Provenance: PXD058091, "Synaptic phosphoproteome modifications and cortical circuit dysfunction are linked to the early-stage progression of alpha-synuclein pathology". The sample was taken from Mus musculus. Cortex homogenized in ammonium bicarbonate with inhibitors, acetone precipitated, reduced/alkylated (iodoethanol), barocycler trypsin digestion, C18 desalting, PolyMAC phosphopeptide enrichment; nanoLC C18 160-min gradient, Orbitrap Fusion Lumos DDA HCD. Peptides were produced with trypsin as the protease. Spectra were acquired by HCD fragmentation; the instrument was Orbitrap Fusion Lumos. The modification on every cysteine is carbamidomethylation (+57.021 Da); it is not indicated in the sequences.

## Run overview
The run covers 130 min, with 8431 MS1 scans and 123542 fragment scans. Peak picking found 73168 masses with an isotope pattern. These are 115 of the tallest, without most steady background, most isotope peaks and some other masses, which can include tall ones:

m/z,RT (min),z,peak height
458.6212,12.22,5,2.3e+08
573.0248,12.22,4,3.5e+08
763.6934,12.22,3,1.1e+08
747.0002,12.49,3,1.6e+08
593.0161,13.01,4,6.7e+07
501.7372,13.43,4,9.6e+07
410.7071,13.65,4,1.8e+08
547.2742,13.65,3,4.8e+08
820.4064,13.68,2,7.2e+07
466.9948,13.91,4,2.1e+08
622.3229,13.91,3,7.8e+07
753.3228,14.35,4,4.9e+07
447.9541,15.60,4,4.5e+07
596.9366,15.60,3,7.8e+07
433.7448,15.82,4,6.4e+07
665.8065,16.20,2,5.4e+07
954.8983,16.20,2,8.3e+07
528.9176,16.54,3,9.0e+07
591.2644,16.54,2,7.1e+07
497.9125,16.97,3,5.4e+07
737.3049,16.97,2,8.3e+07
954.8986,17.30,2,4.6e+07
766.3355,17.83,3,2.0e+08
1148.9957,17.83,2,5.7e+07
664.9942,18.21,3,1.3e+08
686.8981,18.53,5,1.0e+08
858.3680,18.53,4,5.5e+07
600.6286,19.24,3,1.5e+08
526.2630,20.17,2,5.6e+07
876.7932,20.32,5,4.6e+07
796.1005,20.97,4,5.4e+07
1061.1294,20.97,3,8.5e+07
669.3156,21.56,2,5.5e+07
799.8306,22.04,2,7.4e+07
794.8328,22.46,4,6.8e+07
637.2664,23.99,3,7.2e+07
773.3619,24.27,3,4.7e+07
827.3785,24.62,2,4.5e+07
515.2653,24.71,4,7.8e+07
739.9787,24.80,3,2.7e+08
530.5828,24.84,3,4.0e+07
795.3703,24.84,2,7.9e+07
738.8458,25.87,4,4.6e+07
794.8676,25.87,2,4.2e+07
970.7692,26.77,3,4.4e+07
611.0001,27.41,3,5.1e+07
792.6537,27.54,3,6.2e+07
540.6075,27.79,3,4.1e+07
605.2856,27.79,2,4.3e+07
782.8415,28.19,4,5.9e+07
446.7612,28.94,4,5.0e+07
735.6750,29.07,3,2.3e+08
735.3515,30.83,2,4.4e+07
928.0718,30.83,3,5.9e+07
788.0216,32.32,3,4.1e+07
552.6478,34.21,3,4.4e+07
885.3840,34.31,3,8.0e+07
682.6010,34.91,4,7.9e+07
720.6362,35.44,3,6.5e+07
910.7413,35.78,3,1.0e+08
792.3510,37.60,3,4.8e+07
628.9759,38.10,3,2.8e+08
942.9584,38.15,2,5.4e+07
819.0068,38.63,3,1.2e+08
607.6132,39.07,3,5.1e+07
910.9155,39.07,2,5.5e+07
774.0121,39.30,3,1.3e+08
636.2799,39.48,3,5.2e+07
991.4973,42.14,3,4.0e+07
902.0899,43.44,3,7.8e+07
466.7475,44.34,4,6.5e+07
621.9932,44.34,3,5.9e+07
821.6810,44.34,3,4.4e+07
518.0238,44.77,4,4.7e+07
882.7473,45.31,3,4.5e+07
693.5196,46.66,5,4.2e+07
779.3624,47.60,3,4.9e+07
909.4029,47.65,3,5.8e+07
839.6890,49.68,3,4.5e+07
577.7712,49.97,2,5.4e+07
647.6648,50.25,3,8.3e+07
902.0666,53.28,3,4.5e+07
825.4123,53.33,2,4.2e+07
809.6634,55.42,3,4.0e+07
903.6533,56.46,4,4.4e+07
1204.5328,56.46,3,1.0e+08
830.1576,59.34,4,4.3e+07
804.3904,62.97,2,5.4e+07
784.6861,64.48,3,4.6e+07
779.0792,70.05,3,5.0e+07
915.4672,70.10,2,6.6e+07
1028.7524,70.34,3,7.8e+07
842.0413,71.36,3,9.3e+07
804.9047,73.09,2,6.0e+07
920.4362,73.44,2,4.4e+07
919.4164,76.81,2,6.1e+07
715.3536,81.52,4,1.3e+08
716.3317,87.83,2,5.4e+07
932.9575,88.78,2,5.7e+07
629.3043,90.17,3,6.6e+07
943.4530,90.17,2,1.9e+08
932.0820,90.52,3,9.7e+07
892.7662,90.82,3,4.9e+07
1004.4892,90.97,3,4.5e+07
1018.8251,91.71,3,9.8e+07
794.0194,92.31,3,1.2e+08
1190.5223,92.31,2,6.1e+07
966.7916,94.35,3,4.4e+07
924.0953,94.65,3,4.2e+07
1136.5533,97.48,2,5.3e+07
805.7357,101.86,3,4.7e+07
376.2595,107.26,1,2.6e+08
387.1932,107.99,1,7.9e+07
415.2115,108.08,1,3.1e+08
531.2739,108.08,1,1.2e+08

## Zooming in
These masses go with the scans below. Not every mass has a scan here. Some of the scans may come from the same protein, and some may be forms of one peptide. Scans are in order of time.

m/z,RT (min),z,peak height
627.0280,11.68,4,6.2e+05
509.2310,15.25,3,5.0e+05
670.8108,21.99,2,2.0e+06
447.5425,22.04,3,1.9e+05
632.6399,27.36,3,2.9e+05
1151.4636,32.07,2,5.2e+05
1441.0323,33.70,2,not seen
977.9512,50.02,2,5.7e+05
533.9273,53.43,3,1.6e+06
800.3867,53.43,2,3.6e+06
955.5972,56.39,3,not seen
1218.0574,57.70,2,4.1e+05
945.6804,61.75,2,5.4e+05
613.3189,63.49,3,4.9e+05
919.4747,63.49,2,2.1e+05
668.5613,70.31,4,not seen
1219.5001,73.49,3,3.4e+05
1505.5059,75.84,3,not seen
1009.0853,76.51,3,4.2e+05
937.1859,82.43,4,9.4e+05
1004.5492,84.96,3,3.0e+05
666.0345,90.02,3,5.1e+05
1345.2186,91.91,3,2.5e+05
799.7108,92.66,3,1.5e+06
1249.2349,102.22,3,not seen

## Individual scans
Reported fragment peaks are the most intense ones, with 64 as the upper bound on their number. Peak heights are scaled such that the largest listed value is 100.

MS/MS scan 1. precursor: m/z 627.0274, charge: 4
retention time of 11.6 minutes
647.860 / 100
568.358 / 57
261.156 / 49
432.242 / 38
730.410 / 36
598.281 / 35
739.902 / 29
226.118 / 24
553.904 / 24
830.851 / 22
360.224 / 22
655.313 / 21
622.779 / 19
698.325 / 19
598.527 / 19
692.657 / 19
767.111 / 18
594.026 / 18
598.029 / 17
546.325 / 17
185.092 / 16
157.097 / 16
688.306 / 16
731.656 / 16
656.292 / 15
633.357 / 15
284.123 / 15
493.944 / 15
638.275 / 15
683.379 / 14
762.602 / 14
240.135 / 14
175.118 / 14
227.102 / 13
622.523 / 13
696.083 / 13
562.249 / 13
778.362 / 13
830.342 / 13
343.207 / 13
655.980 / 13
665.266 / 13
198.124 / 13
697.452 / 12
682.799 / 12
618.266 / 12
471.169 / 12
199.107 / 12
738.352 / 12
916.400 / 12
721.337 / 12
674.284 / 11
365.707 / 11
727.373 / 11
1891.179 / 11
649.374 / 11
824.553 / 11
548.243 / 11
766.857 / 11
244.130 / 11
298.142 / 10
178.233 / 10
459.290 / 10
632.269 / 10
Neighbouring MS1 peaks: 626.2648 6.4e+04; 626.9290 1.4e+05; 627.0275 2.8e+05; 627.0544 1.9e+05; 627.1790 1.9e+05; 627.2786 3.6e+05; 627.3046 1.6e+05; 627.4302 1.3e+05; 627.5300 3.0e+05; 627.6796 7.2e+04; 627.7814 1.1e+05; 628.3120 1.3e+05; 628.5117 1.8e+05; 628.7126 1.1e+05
Assigned peaks: 244.13 = y2-NH3, 261.16 = y2, 298.14 = b3-NH3, 360.22 = y3, 365.71 = y7++, 459.29 = y4, 546.33 = y5, 622.52 = prec-H2O++++, 622.78 = prec-H2O++++ iso1, 633.36 = y6, 674.28 = y12-NH3++, 682.80 = y12++, 730.41 = y7, 916.40 = b9-NH3
Ranking:
#1 QSVEASGHHAHHQSDS(ph)PSSVVNK	low
#2 QSVEASGHHAHHQS(ph)DSPSSVVNK	very low
#3 QSVEAS(ph)GHHAHHQSDSPSSVVNK	very low
Localization is not certain.

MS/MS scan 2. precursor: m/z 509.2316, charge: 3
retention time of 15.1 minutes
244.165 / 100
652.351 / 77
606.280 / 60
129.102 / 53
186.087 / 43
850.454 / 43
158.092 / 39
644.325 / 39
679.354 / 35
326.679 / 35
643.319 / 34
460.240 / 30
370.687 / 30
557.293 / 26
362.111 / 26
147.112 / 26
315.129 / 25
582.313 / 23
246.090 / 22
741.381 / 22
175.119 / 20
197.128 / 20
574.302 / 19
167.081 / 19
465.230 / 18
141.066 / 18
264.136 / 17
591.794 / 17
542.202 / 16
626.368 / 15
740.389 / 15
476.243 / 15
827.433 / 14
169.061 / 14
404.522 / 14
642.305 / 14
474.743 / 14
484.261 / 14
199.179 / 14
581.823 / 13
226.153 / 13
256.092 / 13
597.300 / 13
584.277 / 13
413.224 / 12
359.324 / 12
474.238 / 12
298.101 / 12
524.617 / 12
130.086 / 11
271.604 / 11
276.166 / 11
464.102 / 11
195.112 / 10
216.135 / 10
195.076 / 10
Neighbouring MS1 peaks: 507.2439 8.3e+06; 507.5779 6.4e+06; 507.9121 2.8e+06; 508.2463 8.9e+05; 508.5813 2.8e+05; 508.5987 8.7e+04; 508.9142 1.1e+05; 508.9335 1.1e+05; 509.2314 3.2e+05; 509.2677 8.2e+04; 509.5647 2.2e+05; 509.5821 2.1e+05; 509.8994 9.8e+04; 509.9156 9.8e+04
Assigned peaks: 158.09 = a2, 169.06 = b2-NH3, 175.12 = y1, 186.09 = b2, 276.17 = y2, 298.10 = b3-NH3, 315.13 = b3, 326.68 = y6++, 362.11 = int PPS(ph), 404.52 = y11+++, 413.22 = y3, 460.24 = y9-H3PO4++, 484.26 = y4, 557.29 = y11-H3PO4++, 606.28 = y11++, 652.35 = y6, 850.45 = y8
Ranking:
#1 NAEPPS(ph)PTPAAHTR	very high

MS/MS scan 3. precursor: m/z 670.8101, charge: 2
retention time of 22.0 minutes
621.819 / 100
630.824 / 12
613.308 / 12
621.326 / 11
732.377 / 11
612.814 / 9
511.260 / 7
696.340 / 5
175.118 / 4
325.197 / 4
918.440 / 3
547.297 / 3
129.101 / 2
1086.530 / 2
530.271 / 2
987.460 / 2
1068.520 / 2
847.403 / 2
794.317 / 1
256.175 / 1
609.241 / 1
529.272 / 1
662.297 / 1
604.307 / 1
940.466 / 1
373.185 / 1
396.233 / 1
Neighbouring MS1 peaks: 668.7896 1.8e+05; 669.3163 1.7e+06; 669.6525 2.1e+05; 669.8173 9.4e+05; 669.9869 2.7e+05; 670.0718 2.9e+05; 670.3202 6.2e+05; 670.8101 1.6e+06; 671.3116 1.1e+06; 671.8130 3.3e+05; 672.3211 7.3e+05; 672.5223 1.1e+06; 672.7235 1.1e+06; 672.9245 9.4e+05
Assigned peaks: 175.12 = y1, 256.18 = b2, 325.20 = b3-H3PO4, 373.19 = int QPF, 396.23 = b4-H3PO4, 511.26 = b5-H3PO4, 530.27 = y4-NH3, 547.30 = y4, 609.24 = b5, 621.82 = prec-H3PO4++, 662.30 = prec-NH3++, 696.34 = b7-H3PO4, 732.38 = y6, 794.32 = b7, 847.40 = y7, 918.44 = y8, 940.47 = b9-H3PO4, 987.46 = y9-H3PO4, 1068.52 = b10-H3PO4, 1086.53 = y10-H3PO4
Ranking:
#1 RVS(ph)ADGQPFQR	very high

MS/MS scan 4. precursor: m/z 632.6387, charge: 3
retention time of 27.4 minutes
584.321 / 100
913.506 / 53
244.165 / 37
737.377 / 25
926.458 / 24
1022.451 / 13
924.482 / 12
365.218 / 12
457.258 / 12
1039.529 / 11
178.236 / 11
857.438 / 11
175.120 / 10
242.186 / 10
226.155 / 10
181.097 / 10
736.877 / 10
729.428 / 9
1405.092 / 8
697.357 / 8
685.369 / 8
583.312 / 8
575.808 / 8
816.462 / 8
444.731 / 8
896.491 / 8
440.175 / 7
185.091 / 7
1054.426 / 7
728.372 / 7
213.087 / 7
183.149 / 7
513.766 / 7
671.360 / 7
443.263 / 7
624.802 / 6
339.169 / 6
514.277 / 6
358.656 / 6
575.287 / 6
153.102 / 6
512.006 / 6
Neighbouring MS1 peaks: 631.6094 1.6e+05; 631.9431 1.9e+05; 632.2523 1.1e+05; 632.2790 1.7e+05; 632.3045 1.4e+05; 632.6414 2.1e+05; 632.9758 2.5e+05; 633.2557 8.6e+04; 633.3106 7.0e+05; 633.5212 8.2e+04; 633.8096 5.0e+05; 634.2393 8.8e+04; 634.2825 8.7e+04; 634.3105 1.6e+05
Assigned peaks: 175.12 = y1, 365.22 = y6++, 457.26 = y8++, 729.43 = y6, 816.46 = y7, 896.49 = y8-NH3, 913.51 = y8
Ranking:
#1 NESASALAAS(ph)PSVPEKTR as its M+1 isotope	very low
#2 NES(ph)ASALAASPSVPEKTR as its M+1 isotope	very low
#3 NESAS(ph)ALAASPSVPEKTR as its M+1 isotope	very low
Localization is not certain.

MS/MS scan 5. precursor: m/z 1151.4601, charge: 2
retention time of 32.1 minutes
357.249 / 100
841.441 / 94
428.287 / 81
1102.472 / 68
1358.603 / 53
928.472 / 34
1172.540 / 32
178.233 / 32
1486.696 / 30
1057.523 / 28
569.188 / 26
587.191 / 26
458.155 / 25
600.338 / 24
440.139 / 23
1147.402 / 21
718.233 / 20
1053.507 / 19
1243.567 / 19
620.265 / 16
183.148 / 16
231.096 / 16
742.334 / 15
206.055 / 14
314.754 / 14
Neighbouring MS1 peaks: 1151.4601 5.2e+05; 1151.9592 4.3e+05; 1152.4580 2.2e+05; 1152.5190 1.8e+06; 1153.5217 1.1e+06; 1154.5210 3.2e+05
Assigned peaks: 357.25 = y3, 428.29 = y4, 458.16 = b5-H3PO4, 587.19 = b6-H3PO4, 600.34 = y6, 718.23 = b7-H3PO4, 841.44 = y9, 928.47 = y10, 1057.52 = y11, 1102.47 = prec-H3PO4++, 1172.54 = y12, 1243.57 = y13, 1358.60 = y14, 1486.70 = y15
Ranking:
#1 SGS(ph)EDEMKDADESPGSGDAPLK	moderate
#2 S(ph)GSEDEMKDADESPGSGDAPLK	very low
Localization is not certain.

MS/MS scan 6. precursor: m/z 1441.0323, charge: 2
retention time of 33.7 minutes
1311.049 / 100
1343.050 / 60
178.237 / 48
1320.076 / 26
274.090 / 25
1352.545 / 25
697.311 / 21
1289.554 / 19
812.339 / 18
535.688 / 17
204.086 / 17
Assigned peaks: 697.31 = y5, 812.34 = y6
Ranking:
#1 GLM(ox)AGGRPEGQYS(ph)EDEDT(ph)DTEEYR	very low
#2 GLM(ox)AGGRPEGQY(ph)SEDEDT(ph)DTEEYR	very low
#3 GLM(ox)AGGRPEGQY(ph)S(ph)EDEDTDTEEYR	very low
Localization is not certain.

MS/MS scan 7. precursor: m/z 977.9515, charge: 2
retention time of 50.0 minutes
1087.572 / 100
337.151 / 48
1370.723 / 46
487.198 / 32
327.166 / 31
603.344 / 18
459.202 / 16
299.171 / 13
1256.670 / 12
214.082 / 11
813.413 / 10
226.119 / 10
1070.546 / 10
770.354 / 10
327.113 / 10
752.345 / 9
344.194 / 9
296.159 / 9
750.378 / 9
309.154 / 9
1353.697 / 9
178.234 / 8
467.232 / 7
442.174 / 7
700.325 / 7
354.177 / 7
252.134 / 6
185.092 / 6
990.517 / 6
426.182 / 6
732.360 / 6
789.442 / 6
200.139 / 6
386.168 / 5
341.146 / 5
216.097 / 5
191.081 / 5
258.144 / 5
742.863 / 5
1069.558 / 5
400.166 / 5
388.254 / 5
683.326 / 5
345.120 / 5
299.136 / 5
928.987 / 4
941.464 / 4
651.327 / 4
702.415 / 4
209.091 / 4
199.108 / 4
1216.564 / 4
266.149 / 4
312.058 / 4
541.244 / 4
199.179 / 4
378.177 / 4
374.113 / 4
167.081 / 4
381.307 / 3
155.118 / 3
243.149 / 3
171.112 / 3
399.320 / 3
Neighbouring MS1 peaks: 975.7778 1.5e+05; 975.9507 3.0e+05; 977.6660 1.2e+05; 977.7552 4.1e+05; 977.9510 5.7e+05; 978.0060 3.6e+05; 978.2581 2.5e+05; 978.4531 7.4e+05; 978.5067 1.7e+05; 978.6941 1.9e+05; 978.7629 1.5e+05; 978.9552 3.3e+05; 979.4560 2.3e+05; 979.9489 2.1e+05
Assigned peaks: 167.08 = int PS-H2O, 185.09 = int PS, 214.08 = b3-H3PO4, 216.10 = int SQ, 258.14 = y2-NH3, 299.14 = int PSN, 312.06 = b3, 327.11 = int CPS-H2O, 327.17 = b4-H3PO4, 345.12 = int CPS, 386.17 = int PSNS, 388.25 = y3, 487.20 = b5-H3PO4, 603.34 = y5, 702.42 = y6, 770.35 = b8-H3PO4, 789.44 = y7, 813.41 = y15-H2O++, 990.52 = y9, 1069.56 = y10-H2O, 1070.55 = y10-NH3, 1087.57 = y10, 1353.70 = y13-NH3, 1370.72 = y13
Ranking:
#1 SGS(ph)LCPSVPSNSVSQLQK	low
#2 S(ph)GSLCPSVPSNSVSQLQK	low
Localization is not certain.

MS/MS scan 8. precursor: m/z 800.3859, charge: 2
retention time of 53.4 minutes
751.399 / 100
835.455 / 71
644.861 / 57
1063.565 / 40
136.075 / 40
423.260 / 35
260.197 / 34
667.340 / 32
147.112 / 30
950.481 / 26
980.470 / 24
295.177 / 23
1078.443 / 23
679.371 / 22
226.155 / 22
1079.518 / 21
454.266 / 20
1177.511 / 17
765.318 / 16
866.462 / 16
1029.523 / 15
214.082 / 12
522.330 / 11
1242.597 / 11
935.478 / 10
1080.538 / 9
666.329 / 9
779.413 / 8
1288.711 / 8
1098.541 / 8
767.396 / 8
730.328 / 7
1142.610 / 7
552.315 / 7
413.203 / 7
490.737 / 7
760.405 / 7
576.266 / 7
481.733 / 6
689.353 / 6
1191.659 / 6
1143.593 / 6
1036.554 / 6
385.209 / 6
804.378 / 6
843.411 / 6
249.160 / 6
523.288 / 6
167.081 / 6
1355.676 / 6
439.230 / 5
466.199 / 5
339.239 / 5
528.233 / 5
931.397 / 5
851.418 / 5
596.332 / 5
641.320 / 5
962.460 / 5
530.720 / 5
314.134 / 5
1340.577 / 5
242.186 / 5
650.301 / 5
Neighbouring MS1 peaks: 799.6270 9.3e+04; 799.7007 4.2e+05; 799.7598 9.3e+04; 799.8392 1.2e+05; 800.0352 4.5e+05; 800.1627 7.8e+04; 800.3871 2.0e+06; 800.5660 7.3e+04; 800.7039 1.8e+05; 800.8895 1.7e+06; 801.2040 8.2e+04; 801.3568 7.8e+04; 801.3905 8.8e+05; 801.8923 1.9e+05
Assigned peaks: 136.08 = immonium Y, 147.11 = y1, 214.08 = b3-H3PO4, 226.16 = int PK, 242.19 = y2-H2O, 260.20 = y2, 314.13 = int PSE, 339.24 = int PKL, 413.20 = int LDPS, 423.26 = y3, 439.23 = b5-H3PO4, 454.27 = int PKLD, 466.20 = b9-H2O++, 490.74 = b10-H3PO4++, 522.33 = y4, 530.72 = b10-H2O++, 552.32 = b6-H3PO4, 576.27 = int PSEVY, 596.33 = y10++, 644.86 = y11++, 667.34 = b7-H3PO4, 679.37 = y12-H3PO4++, 689.35 = int PSEVYL, 751.40 = prec-H3PO4++, 765.32 = b7, 835.46 = y7, 851.42 = b9-H3PO4, 931.40 = b9-H2O, 950.48 = y8, 980.47 = b10-H3PO4, 1063.57 = y9, 1078.44 = b10, 1177.51 = b11, 1191.66 = y10, 1242.60 = b12-H3PO4, 1288.71 = y11, 1340.58 = b12, 1355.68 = b13-H3PO4
Ranking:
#1 SGS(ph)PKLDPSEVYLK	very high

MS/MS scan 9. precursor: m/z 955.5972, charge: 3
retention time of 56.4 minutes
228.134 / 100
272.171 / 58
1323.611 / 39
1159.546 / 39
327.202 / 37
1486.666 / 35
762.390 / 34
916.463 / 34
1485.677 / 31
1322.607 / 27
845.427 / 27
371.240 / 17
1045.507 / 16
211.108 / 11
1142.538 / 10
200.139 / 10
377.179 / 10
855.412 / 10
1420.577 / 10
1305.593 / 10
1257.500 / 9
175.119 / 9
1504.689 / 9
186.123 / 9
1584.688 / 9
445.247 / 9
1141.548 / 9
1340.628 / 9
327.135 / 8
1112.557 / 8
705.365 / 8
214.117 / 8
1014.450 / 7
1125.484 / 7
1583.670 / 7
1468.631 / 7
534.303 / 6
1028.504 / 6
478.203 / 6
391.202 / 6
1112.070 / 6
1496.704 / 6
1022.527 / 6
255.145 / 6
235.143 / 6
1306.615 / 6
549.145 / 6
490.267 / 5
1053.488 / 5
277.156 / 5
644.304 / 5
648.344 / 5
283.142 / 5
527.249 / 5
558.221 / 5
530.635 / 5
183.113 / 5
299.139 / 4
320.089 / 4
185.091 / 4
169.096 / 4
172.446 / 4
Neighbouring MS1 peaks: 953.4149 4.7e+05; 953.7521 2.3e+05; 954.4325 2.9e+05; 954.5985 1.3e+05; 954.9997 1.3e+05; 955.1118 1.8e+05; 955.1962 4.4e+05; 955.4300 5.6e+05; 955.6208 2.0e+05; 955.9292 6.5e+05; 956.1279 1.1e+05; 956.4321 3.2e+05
Assigned peaks: no assignments
Ranking: no peptide assigned

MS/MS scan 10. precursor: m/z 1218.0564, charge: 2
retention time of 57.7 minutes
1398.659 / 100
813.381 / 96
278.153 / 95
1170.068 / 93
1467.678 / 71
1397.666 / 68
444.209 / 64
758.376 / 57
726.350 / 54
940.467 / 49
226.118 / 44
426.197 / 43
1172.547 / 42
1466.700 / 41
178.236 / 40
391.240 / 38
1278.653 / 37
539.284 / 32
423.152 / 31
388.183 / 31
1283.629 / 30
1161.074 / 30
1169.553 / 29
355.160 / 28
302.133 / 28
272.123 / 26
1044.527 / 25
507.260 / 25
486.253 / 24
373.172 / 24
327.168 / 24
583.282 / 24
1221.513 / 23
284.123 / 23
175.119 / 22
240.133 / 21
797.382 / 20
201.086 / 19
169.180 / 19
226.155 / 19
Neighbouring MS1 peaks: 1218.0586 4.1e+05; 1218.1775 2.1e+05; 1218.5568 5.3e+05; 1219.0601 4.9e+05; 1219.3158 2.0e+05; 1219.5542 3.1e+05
Assigned peaks: 201.09 = int EA, 226.12 = b3-H2O, 278.15 = y2, 284.12 = int PEG, 302.13 = int ATE, 355.16 = b4-H2O, 373.17 = b4, 391.24 = y3, 423.15 = int SGYD, 426.20 = b5-H2O, 444.21 = b5, 539.28 = b6-H2O, 726.35 = y6, 813.38 = y7, 940.47 = b10-H3PO4, 1397.67 = y13, 1398.66 = y13 iso1
Ranking:
#1 AATEALGEKS(ph)PEGTTVSGYDIMK	high

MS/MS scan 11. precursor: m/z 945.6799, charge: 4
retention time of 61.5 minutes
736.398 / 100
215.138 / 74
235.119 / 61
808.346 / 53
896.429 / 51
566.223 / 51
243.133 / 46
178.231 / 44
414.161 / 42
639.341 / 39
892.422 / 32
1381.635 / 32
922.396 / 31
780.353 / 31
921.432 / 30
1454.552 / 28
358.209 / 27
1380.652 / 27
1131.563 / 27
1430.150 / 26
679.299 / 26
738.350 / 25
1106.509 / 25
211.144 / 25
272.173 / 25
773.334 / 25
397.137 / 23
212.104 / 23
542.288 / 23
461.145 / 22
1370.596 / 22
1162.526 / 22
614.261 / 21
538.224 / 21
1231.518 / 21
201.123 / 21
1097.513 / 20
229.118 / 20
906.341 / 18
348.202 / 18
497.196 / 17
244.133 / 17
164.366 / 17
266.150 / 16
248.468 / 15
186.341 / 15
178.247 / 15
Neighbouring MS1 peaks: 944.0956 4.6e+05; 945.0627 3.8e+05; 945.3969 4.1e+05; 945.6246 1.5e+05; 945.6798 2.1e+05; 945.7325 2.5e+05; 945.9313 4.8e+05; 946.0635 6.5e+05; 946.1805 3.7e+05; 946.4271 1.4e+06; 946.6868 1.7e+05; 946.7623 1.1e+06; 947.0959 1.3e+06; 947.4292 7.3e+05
Assigned peaks: 215.14 = a2, 243.13 = b2, 244.13 = y2-NH3, 348.20 = int PHI, 358.21 = y3, 542.29 = y5, 639.34 = y6, 736.40 = y7, 780.35 = a7, 808.35 = b7, 896.43 = y17-NH3++, 921.43 = b8, 1131.56 = b10, 1380.65 = y26-H3PO4++
Ranking:
#1 IEDSEPHIPLIDDT(ph)DAEDDAPTKRN(deam)SSPPPSPNK as its M+1 isotope	very low
#2 IEDSEPHIPLIDDTDAEDDAPTKRNSS(ph)PPPSPNK as its M+2 isotope	very low

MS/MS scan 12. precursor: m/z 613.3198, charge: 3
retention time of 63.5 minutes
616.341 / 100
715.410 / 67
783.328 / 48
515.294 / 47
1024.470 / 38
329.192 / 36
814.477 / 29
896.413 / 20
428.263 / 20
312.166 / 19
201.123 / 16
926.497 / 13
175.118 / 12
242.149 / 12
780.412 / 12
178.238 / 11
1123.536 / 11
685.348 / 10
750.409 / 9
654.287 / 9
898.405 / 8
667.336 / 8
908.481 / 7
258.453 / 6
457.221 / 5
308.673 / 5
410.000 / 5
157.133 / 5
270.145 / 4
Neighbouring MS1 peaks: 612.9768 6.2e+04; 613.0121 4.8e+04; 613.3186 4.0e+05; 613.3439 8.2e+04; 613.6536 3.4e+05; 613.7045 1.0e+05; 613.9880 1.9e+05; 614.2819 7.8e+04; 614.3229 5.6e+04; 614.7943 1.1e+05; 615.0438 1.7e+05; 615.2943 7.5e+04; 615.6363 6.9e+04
Assigned peaks: 175.12 = y1, 201.12 = int VT, 242.15 = int LQ, 308.67 = y6++, 312.17 = y3-NH3, 329.19 = y3, 428.26 = y4, 515.29 = y5, 616.34 = y6, 654.29 = b6, 685.35 = b7-H3PO4, 715.41 = y7, 783.33 = b7, 814.48 = y8, 896.41 = b8, 926.50 = b9-H3PO4, 1024.47 = b9, 1123.54 = b10
Ranking:
#1 KTSS(ph)GLELQVVTSVPGR	low
#2 KTS(ph)SGLELQVVTSVPGR	very low
#3 KT(ph)SSGLELQVVTSVPGR	very low
Localization is not certain.

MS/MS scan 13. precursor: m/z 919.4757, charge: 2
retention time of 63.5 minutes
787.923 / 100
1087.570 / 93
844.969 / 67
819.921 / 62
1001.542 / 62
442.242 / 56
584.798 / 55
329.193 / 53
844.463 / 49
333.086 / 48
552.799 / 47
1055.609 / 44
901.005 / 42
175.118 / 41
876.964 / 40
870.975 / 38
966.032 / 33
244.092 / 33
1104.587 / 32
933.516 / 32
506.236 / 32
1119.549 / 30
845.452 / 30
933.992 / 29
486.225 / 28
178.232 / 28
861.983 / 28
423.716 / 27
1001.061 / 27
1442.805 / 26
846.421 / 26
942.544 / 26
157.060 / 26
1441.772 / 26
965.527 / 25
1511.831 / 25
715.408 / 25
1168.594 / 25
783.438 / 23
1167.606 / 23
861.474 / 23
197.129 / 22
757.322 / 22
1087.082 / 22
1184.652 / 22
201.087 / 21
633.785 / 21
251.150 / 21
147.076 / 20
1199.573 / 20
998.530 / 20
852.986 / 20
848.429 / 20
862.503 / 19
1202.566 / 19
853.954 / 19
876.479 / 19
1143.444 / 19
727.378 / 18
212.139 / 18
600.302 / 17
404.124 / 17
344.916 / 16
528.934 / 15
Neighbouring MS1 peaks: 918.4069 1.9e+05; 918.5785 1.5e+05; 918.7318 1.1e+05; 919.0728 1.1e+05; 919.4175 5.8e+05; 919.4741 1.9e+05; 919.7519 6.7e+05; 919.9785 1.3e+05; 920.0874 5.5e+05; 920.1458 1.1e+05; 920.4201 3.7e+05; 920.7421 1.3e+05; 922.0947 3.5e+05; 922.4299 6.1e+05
Assigned peaks: 175.12 = y1, 212.14 = b2-H2O, 329.19 = y3, 715.41 = y7, 783.44 = b16-H3PO4++, 846.42 = y16-H2O++, 942.54 = y9, 1055.61 = y10, 1184.65 = y11
Ranking:
#1 KTSS(ph)GLELQVVTSVPGR	very low
#2 KT(ph)SSGLELQVVTSVPGR	very low
#3 KTS(ph)SGLELQVVTSVPGR	very low
Localization is not certain.

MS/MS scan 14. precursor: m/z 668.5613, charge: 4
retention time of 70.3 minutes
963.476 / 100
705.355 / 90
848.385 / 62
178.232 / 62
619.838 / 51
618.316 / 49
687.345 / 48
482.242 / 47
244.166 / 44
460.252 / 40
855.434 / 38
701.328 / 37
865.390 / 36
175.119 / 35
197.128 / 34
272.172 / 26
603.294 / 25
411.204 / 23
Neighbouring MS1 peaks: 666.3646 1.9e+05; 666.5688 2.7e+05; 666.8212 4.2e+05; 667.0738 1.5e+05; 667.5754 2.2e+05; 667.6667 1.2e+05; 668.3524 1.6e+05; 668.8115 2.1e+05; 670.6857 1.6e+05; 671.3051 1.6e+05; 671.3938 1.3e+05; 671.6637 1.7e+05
Assigned peaks: 175.12 = y1, 244.17 = a3, 272.17 = y2, 460.25 = y4, 618.32 = y6, 687.35 = y7-H2O, 701.33 = b6, 705.36 = y7, 848.39 = b7, 865.39 = y8
Ranking:
#1 ASLYHEFPGLDKLS(ph)PACSGTSTPR	high

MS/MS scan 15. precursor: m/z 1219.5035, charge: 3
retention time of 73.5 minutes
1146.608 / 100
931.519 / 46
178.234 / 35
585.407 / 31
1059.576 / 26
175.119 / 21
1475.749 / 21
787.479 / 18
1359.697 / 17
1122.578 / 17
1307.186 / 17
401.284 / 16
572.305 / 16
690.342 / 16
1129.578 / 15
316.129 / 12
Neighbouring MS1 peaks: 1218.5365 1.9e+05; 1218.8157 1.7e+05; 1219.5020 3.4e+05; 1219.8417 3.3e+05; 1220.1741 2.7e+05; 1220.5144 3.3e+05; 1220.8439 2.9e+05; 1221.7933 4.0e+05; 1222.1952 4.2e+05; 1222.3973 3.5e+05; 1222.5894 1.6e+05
Assigned peaks: 175.12 = y1, 401.28 = y3, 585.41 = y5, 931.52 = y9, 1059.58 = y10, 1129.58 = y11-NH3, 1146.61 = y11, 1475.75 = y14
Ranking:
#1 VT(ph)KQNS(ph)LNDECCQSDLEDN(deam)VSQGSSDALLLR	very low
#2 VT(ph)KQNS(ph)LN(deam)DECCQSDLEDNVSQGSSDALLLR	very low
#3 VT(ph)KQN(deam)S(ph)LNDECCQSDLEDNVSQGSSDALLLR	very low
#4 VTKQNS(ph)LNDECCQS(ph)DLEDNVSQGSSDALLLR as its M+1 isotope	very low

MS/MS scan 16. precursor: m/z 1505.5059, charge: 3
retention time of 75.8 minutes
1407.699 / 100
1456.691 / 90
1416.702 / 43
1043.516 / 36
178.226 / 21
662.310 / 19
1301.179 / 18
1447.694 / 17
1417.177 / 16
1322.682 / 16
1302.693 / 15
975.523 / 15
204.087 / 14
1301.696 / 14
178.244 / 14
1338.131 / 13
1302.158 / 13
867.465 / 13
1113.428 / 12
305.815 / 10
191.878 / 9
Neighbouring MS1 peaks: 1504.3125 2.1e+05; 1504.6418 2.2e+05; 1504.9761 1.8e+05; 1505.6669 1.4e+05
Assigned peaks: no assignments
Ranking: no reliable match

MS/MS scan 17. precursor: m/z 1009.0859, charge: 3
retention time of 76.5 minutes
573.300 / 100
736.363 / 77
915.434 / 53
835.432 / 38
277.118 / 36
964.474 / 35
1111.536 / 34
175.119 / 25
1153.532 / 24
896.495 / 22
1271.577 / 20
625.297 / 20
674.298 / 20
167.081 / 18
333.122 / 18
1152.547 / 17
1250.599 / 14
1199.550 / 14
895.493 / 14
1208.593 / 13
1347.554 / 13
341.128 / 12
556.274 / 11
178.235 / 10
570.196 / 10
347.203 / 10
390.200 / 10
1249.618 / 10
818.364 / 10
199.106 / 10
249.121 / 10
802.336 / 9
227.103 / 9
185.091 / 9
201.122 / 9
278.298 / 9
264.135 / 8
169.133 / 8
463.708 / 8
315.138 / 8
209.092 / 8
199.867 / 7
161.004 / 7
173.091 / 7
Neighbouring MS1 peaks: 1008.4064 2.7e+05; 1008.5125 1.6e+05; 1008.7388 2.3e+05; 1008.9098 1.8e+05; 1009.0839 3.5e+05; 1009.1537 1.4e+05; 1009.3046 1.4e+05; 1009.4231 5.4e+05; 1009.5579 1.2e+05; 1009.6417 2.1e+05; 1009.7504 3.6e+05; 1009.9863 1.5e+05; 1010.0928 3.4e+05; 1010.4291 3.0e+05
Assigned peaks: 173.09 = b2, 175.12 = y1, 199.11 = int PT, 209.09 = int PE-H2O, 227.10 = int PE, 249.12 = int FE-CO, 277.12 = int FE, 333.12 = b3, 347.20 = y3, 556.27 = y9++, 573.30 = y5, 736.36 = y6, 835.43 = y7, 964.47 = y8, 1111.54 = y9, 1271.58 = y10
Ranking:
#1 TACPTITNDPDCQS(ph)LCFEVYPETAR	low
#2 TACPT(ph)ITNDPDCQSLCFEVYPETAR	very low
#3 TACPTIT(ph)NDPDCQSLCFEVYPETAR	very low
Localization is not certain.

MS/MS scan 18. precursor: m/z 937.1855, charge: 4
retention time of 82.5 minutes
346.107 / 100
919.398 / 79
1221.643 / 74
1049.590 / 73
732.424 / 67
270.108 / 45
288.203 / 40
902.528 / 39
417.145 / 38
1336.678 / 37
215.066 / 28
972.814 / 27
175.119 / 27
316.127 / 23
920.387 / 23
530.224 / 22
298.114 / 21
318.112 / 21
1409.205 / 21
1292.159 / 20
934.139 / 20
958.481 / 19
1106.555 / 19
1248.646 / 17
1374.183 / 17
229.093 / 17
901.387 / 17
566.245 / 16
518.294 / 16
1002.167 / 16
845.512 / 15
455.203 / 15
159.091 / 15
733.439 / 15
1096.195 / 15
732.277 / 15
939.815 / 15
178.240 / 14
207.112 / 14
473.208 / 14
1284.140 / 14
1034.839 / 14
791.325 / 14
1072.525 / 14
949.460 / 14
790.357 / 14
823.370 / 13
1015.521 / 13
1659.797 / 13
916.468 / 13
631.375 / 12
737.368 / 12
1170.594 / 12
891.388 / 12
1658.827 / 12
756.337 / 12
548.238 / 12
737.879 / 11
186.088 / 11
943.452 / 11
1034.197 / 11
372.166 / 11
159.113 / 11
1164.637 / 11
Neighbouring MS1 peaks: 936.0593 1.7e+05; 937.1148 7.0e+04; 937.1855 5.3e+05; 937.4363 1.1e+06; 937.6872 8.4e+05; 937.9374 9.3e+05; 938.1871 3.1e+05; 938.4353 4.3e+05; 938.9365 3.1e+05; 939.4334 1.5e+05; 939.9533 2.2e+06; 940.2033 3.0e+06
Assigned peaks: 175.12 = y1, 186.09 = int AN, 215.07 = b2, 229.09 = int NN, 288.20 = y2, 298.11 = int NNS-H2O, 316.13 = int NNS, 318.11 = a3, 346.11 = b3, 417.15 = b4, 518.29 = y4, 631.38 = y5, 732.42 = y6, 737.37 = y13++, 845.51 = y7, 902.53 = y8, 949.46 = y17-H2O++, 958.48 = y17++, 1049.59 = y9, 1072.53 = y29+++, 1106.56 = y20-H3PO4++, 1164.64 = y10, 1170.59 = y21-H3PO4++, 1221.64 = y11, 1248.65 = y23-H3PO4++, 1292.16 = y24-H3PO4++, 1336.68 = y12, 1409.21 = y26-H3PO4++, 1658.83 = y15
Ranking:
#1 (ac)-GDMANNSVAYSGVKNS(ph)LKEANHDGDFGITLTELR	very high

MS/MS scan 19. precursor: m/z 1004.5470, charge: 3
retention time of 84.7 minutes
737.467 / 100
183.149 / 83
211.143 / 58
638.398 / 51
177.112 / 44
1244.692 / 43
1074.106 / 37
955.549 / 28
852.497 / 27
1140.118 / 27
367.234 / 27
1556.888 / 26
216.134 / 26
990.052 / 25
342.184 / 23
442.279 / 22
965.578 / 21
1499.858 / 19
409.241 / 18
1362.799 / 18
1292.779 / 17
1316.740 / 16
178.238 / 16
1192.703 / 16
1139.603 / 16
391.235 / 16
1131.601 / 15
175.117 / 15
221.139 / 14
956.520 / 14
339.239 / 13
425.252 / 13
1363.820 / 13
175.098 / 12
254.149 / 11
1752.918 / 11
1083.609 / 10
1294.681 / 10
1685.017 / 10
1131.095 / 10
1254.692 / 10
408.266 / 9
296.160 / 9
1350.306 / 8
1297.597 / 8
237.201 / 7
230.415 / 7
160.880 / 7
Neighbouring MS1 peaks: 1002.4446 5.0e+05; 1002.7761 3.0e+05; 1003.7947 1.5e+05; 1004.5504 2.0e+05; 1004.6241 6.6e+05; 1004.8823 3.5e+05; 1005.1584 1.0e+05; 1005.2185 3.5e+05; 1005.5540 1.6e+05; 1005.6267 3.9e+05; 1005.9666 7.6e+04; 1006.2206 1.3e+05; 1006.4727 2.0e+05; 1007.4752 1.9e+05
Assigned peaks: 175.12 = y1, 183.15 = int PI-CO, 211.14 = int PI, 216.13 = b2, 296.16 = b3-NH3, 339.24 = int KPI, 342.18 = int PIM, 367.23 = int VPVA, 408.27 = b4-H2O, 409.24 = b4-NH3, 425.25 = y4-NH3, 442.28 = y4, 638.40 = y6, 737.47 = y7, 852.50 = y8, 955.55 = y18++, 965.58 = y9, 990.05 = y19-H3PO4++, 1074.11 = y21-H3PO4++, 1192.70 = y11, 1244.69 = y24-H3PO4++, 1362.80 = y13, 1499.86 = y14, 1556.89 = y15
Ranking:
#1 SKPIPIMPAS(ph)PQKGHAVNLLDVPVPVAR	very high

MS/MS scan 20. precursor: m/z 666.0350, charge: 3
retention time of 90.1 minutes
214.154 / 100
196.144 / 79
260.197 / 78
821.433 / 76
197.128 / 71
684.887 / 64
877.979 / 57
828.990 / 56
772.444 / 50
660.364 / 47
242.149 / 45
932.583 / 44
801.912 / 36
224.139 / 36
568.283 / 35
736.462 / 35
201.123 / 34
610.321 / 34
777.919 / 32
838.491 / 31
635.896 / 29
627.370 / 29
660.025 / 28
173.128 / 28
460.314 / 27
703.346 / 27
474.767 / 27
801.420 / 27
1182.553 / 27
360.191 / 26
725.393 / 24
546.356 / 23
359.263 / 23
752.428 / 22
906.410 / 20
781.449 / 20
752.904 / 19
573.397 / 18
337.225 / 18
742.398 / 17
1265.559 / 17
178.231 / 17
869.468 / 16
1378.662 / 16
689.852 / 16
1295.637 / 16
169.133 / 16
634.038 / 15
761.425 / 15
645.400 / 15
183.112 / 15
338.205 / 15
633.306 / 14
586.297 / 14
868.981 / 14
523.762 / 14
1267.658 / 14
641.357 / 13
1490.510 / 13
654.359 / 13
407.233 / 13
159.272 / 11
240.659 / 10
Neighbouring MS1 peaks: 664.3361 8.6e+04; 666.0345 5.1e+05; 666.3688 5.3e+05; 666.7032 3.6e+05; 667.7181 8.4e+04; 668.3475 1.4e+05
Assigned peaks: 169.13 = int PV-CO, 173.13 = int LS-CO, 183.11 = int LS-H2O, 197.13 = int PV, 201.12 = int LS, 214.15 = a2, 224.14 = b2-H2O, 242.15 = b2, 260.20 = y2, 337.23 = b3-H2O, 338.21 = b3-NH3, 359.26 = y3, 360.19 = int PVY, 460.31 = y4, 523.76 = b9-H2O++, 573.40 = y5, 610.32 = b6-H2O, 635.90 = y11-H3PO4++, 660.03 = prec-H2O+++, 660.36 = prec-NH3+++, 684.89 = y11++, 703.35 = b12-H2O++, 736.46 = y6, 742.40 = y12++, 772.44 = y14-H3PO4++, 777.92 = y13++, 821.43 = y14++, 828.99 = y15-H3PO4++, 868.98 = y15-H2O++, 869.47 = y15-NH3++, 877.98 = y15++, 932.58 = y8
Ranking:
#1 QILSADLRS(ph)PVYLTVLK	very high

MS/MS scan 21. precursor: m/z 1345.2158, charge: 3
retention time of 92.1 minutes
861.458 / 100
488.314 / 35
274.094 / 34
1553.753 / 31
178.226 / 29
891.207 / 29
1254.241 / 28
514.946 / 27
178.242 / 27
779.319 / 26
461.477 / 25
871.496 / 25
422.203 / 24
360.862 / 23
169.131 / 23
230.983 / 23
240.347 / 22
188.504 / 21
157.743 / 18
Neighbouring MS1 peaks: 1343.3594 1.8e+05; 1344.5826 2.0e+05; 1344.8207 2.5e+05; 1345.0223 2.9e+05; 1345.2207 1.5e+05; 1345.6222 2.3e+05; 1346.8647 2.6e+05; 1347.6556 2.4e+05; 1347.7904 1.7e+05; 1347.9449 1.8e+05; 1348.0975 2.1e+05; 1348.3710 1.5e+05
Assigned peaks: no assignments
Ranking: unknown

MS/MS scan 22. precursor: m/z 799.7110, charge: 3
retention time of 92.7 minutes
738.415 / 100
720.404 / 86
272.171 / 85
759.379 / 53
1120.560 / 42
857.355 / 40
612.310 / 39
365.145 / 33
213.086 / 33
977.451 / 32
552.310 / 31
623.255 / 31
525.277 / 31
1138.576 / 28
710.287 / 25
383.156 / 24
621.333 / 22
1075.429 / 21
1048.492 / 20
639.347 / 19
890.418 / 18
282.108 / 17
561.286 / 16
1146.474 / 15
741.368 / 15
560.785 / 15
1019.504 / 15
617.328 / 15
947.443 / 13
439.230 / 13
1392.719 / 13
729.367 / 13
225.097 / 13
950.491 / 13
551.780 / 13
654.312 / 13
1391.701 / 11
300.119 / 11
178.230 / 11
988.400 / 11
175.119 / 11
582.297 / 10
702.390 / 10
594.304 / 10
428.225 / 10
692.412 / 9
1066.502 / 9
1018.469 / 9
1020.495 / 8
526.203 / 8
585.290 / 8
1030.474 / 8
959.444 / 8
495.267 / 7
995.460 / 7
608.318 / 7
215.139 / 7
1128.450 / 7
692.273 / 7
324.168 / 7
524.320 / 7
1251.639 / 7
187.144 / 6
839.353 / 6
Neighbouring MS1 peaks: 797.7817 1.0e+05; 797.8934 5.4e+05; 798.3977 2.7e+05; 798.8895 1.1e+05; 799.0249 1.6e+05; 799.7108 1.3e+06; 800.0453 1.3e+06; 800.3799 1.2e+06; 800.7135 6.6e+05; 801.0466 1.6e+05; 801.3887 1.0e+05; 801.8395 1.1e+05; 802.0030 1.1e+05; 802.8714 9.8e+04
Assigned peaks: 175.12 = y1, 187.14 = int TL-CO, 213.09 = int PD, 215.14 = int TL, 225.10 = b2, 272.17 = y2, 282.11 = int PDS-H2O, 300.12 = int PDS, 428.23 = y4-H3PO4, 439.23 = b4, 524.32 = a5, 525.28 = y5-H3PO4, 526.20 = y4, 552.31 = b5, 560.79 = b11-H2O++, 561.29 = b11-H2O++ iso1, 585.29 = int PDSTLA, 612.31 = y6-H3PO4, 617.33 = b12-H2O++, 621.33 = b6-H2O, 623.26 = y5, 639.35 = b6, 692.27 = y6-H2O, 710.29 = y6, 720.40 = b7-H2O, 738.42 = b7, 759.38 = y7-H3PO4, 857.36 = y7, 890.42 = y8-H3PO4, 950.49 = b9, 977.45 = y9-H3PO4, 988.40 = y8, 1048.49 = y10-H3PO4, 1075.43 = y9, 1120.56 = b11-H2O, 1128.45 = y10-H2O, 1138.58 = b11, 1146.47 = y10
Ranking:
#1 HSTLLSVPDSTLASMFSPSS(ph)PR	high
#2 HSTLLSVPDSTLASMFSPS(ph)SPR	very low
Localization is not certain.

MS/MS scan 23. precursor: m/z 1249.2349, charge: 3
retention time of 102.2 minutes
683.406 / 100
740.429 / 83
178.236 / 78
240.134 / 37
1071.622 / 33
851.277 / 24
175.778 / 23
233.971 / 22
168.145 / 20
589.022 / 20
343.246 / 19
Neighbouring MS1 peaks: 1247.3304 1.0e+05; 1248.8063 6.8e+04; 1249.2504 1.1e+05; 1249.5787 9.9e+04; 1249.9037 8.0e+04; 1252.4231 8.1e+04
Assigned peaks: 240.13 = int PAA, 683.41 = y7, 740.43 = y8, 1071.62 = y11
Ranking:
#1 ASLNPFDEDDLSS(ph)PTEGAIS(ph)PAAVEAFLGPPAAVTK as its M+1 isotope	very low
#2 ASLNPFDEDDLS(ph)SPTEGAIS(ph)PAAVEAFLGPPAAVTK as its M+1 isotope	very low
#3 AS(ph)LNPFDEDDLSSPTEGAIS(ph)PAAVEAFLGPPAAVTK as its M+1 isotope	very low
Localization is not certain.

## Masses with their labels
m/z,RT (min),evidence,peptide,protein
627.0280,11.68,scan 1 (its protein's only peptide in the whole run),QSVEASGHHAHHQSDS(ph)PSSVVNK (site uncertain),Dcaf6 (rests on one peptide)
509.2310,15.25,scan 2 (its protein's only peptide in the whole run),NAEPPS(ph)PTPAAHTR,Adcy6 (rests on one peptide)
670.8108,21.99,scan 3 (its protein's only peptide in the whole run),RVS(ph)ADGQPFQR,Mib2 (rests on one peptide)
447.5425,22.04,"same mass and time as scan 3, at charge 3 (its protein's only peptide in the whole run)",RVS(ph)ADGQPFQR,Mib2 (rests on one peptide)
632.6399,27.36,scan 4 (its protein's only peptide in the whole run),NESASALAAS(ph)PSVPEKTR as its M+1 isotope (only a guess),"Atp13a4, if the peptide is right (rests on one peptide)"
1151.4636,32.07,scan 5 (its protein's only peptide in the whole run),SGS(ph)EDEMKDADESPGSGDAPLK (site uncertain),Clgn (rests on one peptide)
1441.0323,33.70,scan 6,GLM(ox)AGGRPEGQYS(ph)EDEDT(ph)DTEEYR (only a guess),"Ric8a, if the peptide is right"
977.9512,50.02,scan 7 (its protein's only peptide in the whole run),SGS(ph)LCPSVPSNSVSQLQK (site uncertain),Vill (rests on one peptide)
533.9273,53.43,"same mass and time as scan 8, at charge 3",SGS(ph)PKLDPSEVYLK,Magi3
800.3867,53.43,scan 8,SGS(ph)PKLDPSEVYLK,Magi3
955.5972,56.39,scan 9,unknown,-
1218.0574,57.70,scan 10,AATEALGEKS(ph)PEGTTVSGYDIMK,Mprip
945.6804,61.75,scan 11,IEDSEPHIPLIDDT(ph)DAEDDAPTKRN(deam)SSPPPSPNK as its M+1 isotope (only a guess),"Atp2b1, if the peptide is right"
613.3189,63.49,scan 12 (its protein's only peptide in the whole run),KTSS(ph)GLELQVVTSVPGR (site uncertain),Gsr (rests on one peptide)
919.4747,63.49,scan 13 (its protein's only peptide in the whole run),KTSS(ph)GLELQVVTSVPGR (site uncertain),Gsr (rests on one peptide)
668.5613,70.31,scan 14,ASLYHEFPGLDKLS(ph)PACSGTSTPR,Dock3
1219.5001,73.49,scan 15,VT(ph)KQNS(ph)LNDECCQSDLEDN(deam)VSQGSSDALLLR (only a guess),"Kctd8, if the peptide is right"
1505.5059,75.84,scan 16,unknown,-
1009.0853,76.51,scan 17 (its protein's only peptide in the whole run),TACPTITNDPDCQS(ph)LCFEVYPETAR (site uncertain),Slc24a2 (or a close relative) (rests on one peptide)
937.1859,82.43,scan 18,(ac)-GDMANNSVAYSGVKNS(ph)LKEANHDGDFGITLTELR,Atp2b1
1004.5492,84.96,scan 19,SKPIPIMPAS(ph)PQKGHAVNLLDVPVPVAR,Dnm1l
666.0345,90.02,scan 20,QILSADLRS(ph)PVYLTVLK,Npepps
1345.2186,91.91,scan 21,unknown,-
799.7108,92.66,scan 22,HSTLLSVPDSTLASMFSPSS(ph)PR (site uncertain),Kctd8
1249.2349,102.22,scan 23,ASLNPFDEDDLSS(ph)PTEGAIS(ph)PAAVEAFLGPPAAVTK as its M+1 isotope (only a guess),"Rbsn, if the peptide is right"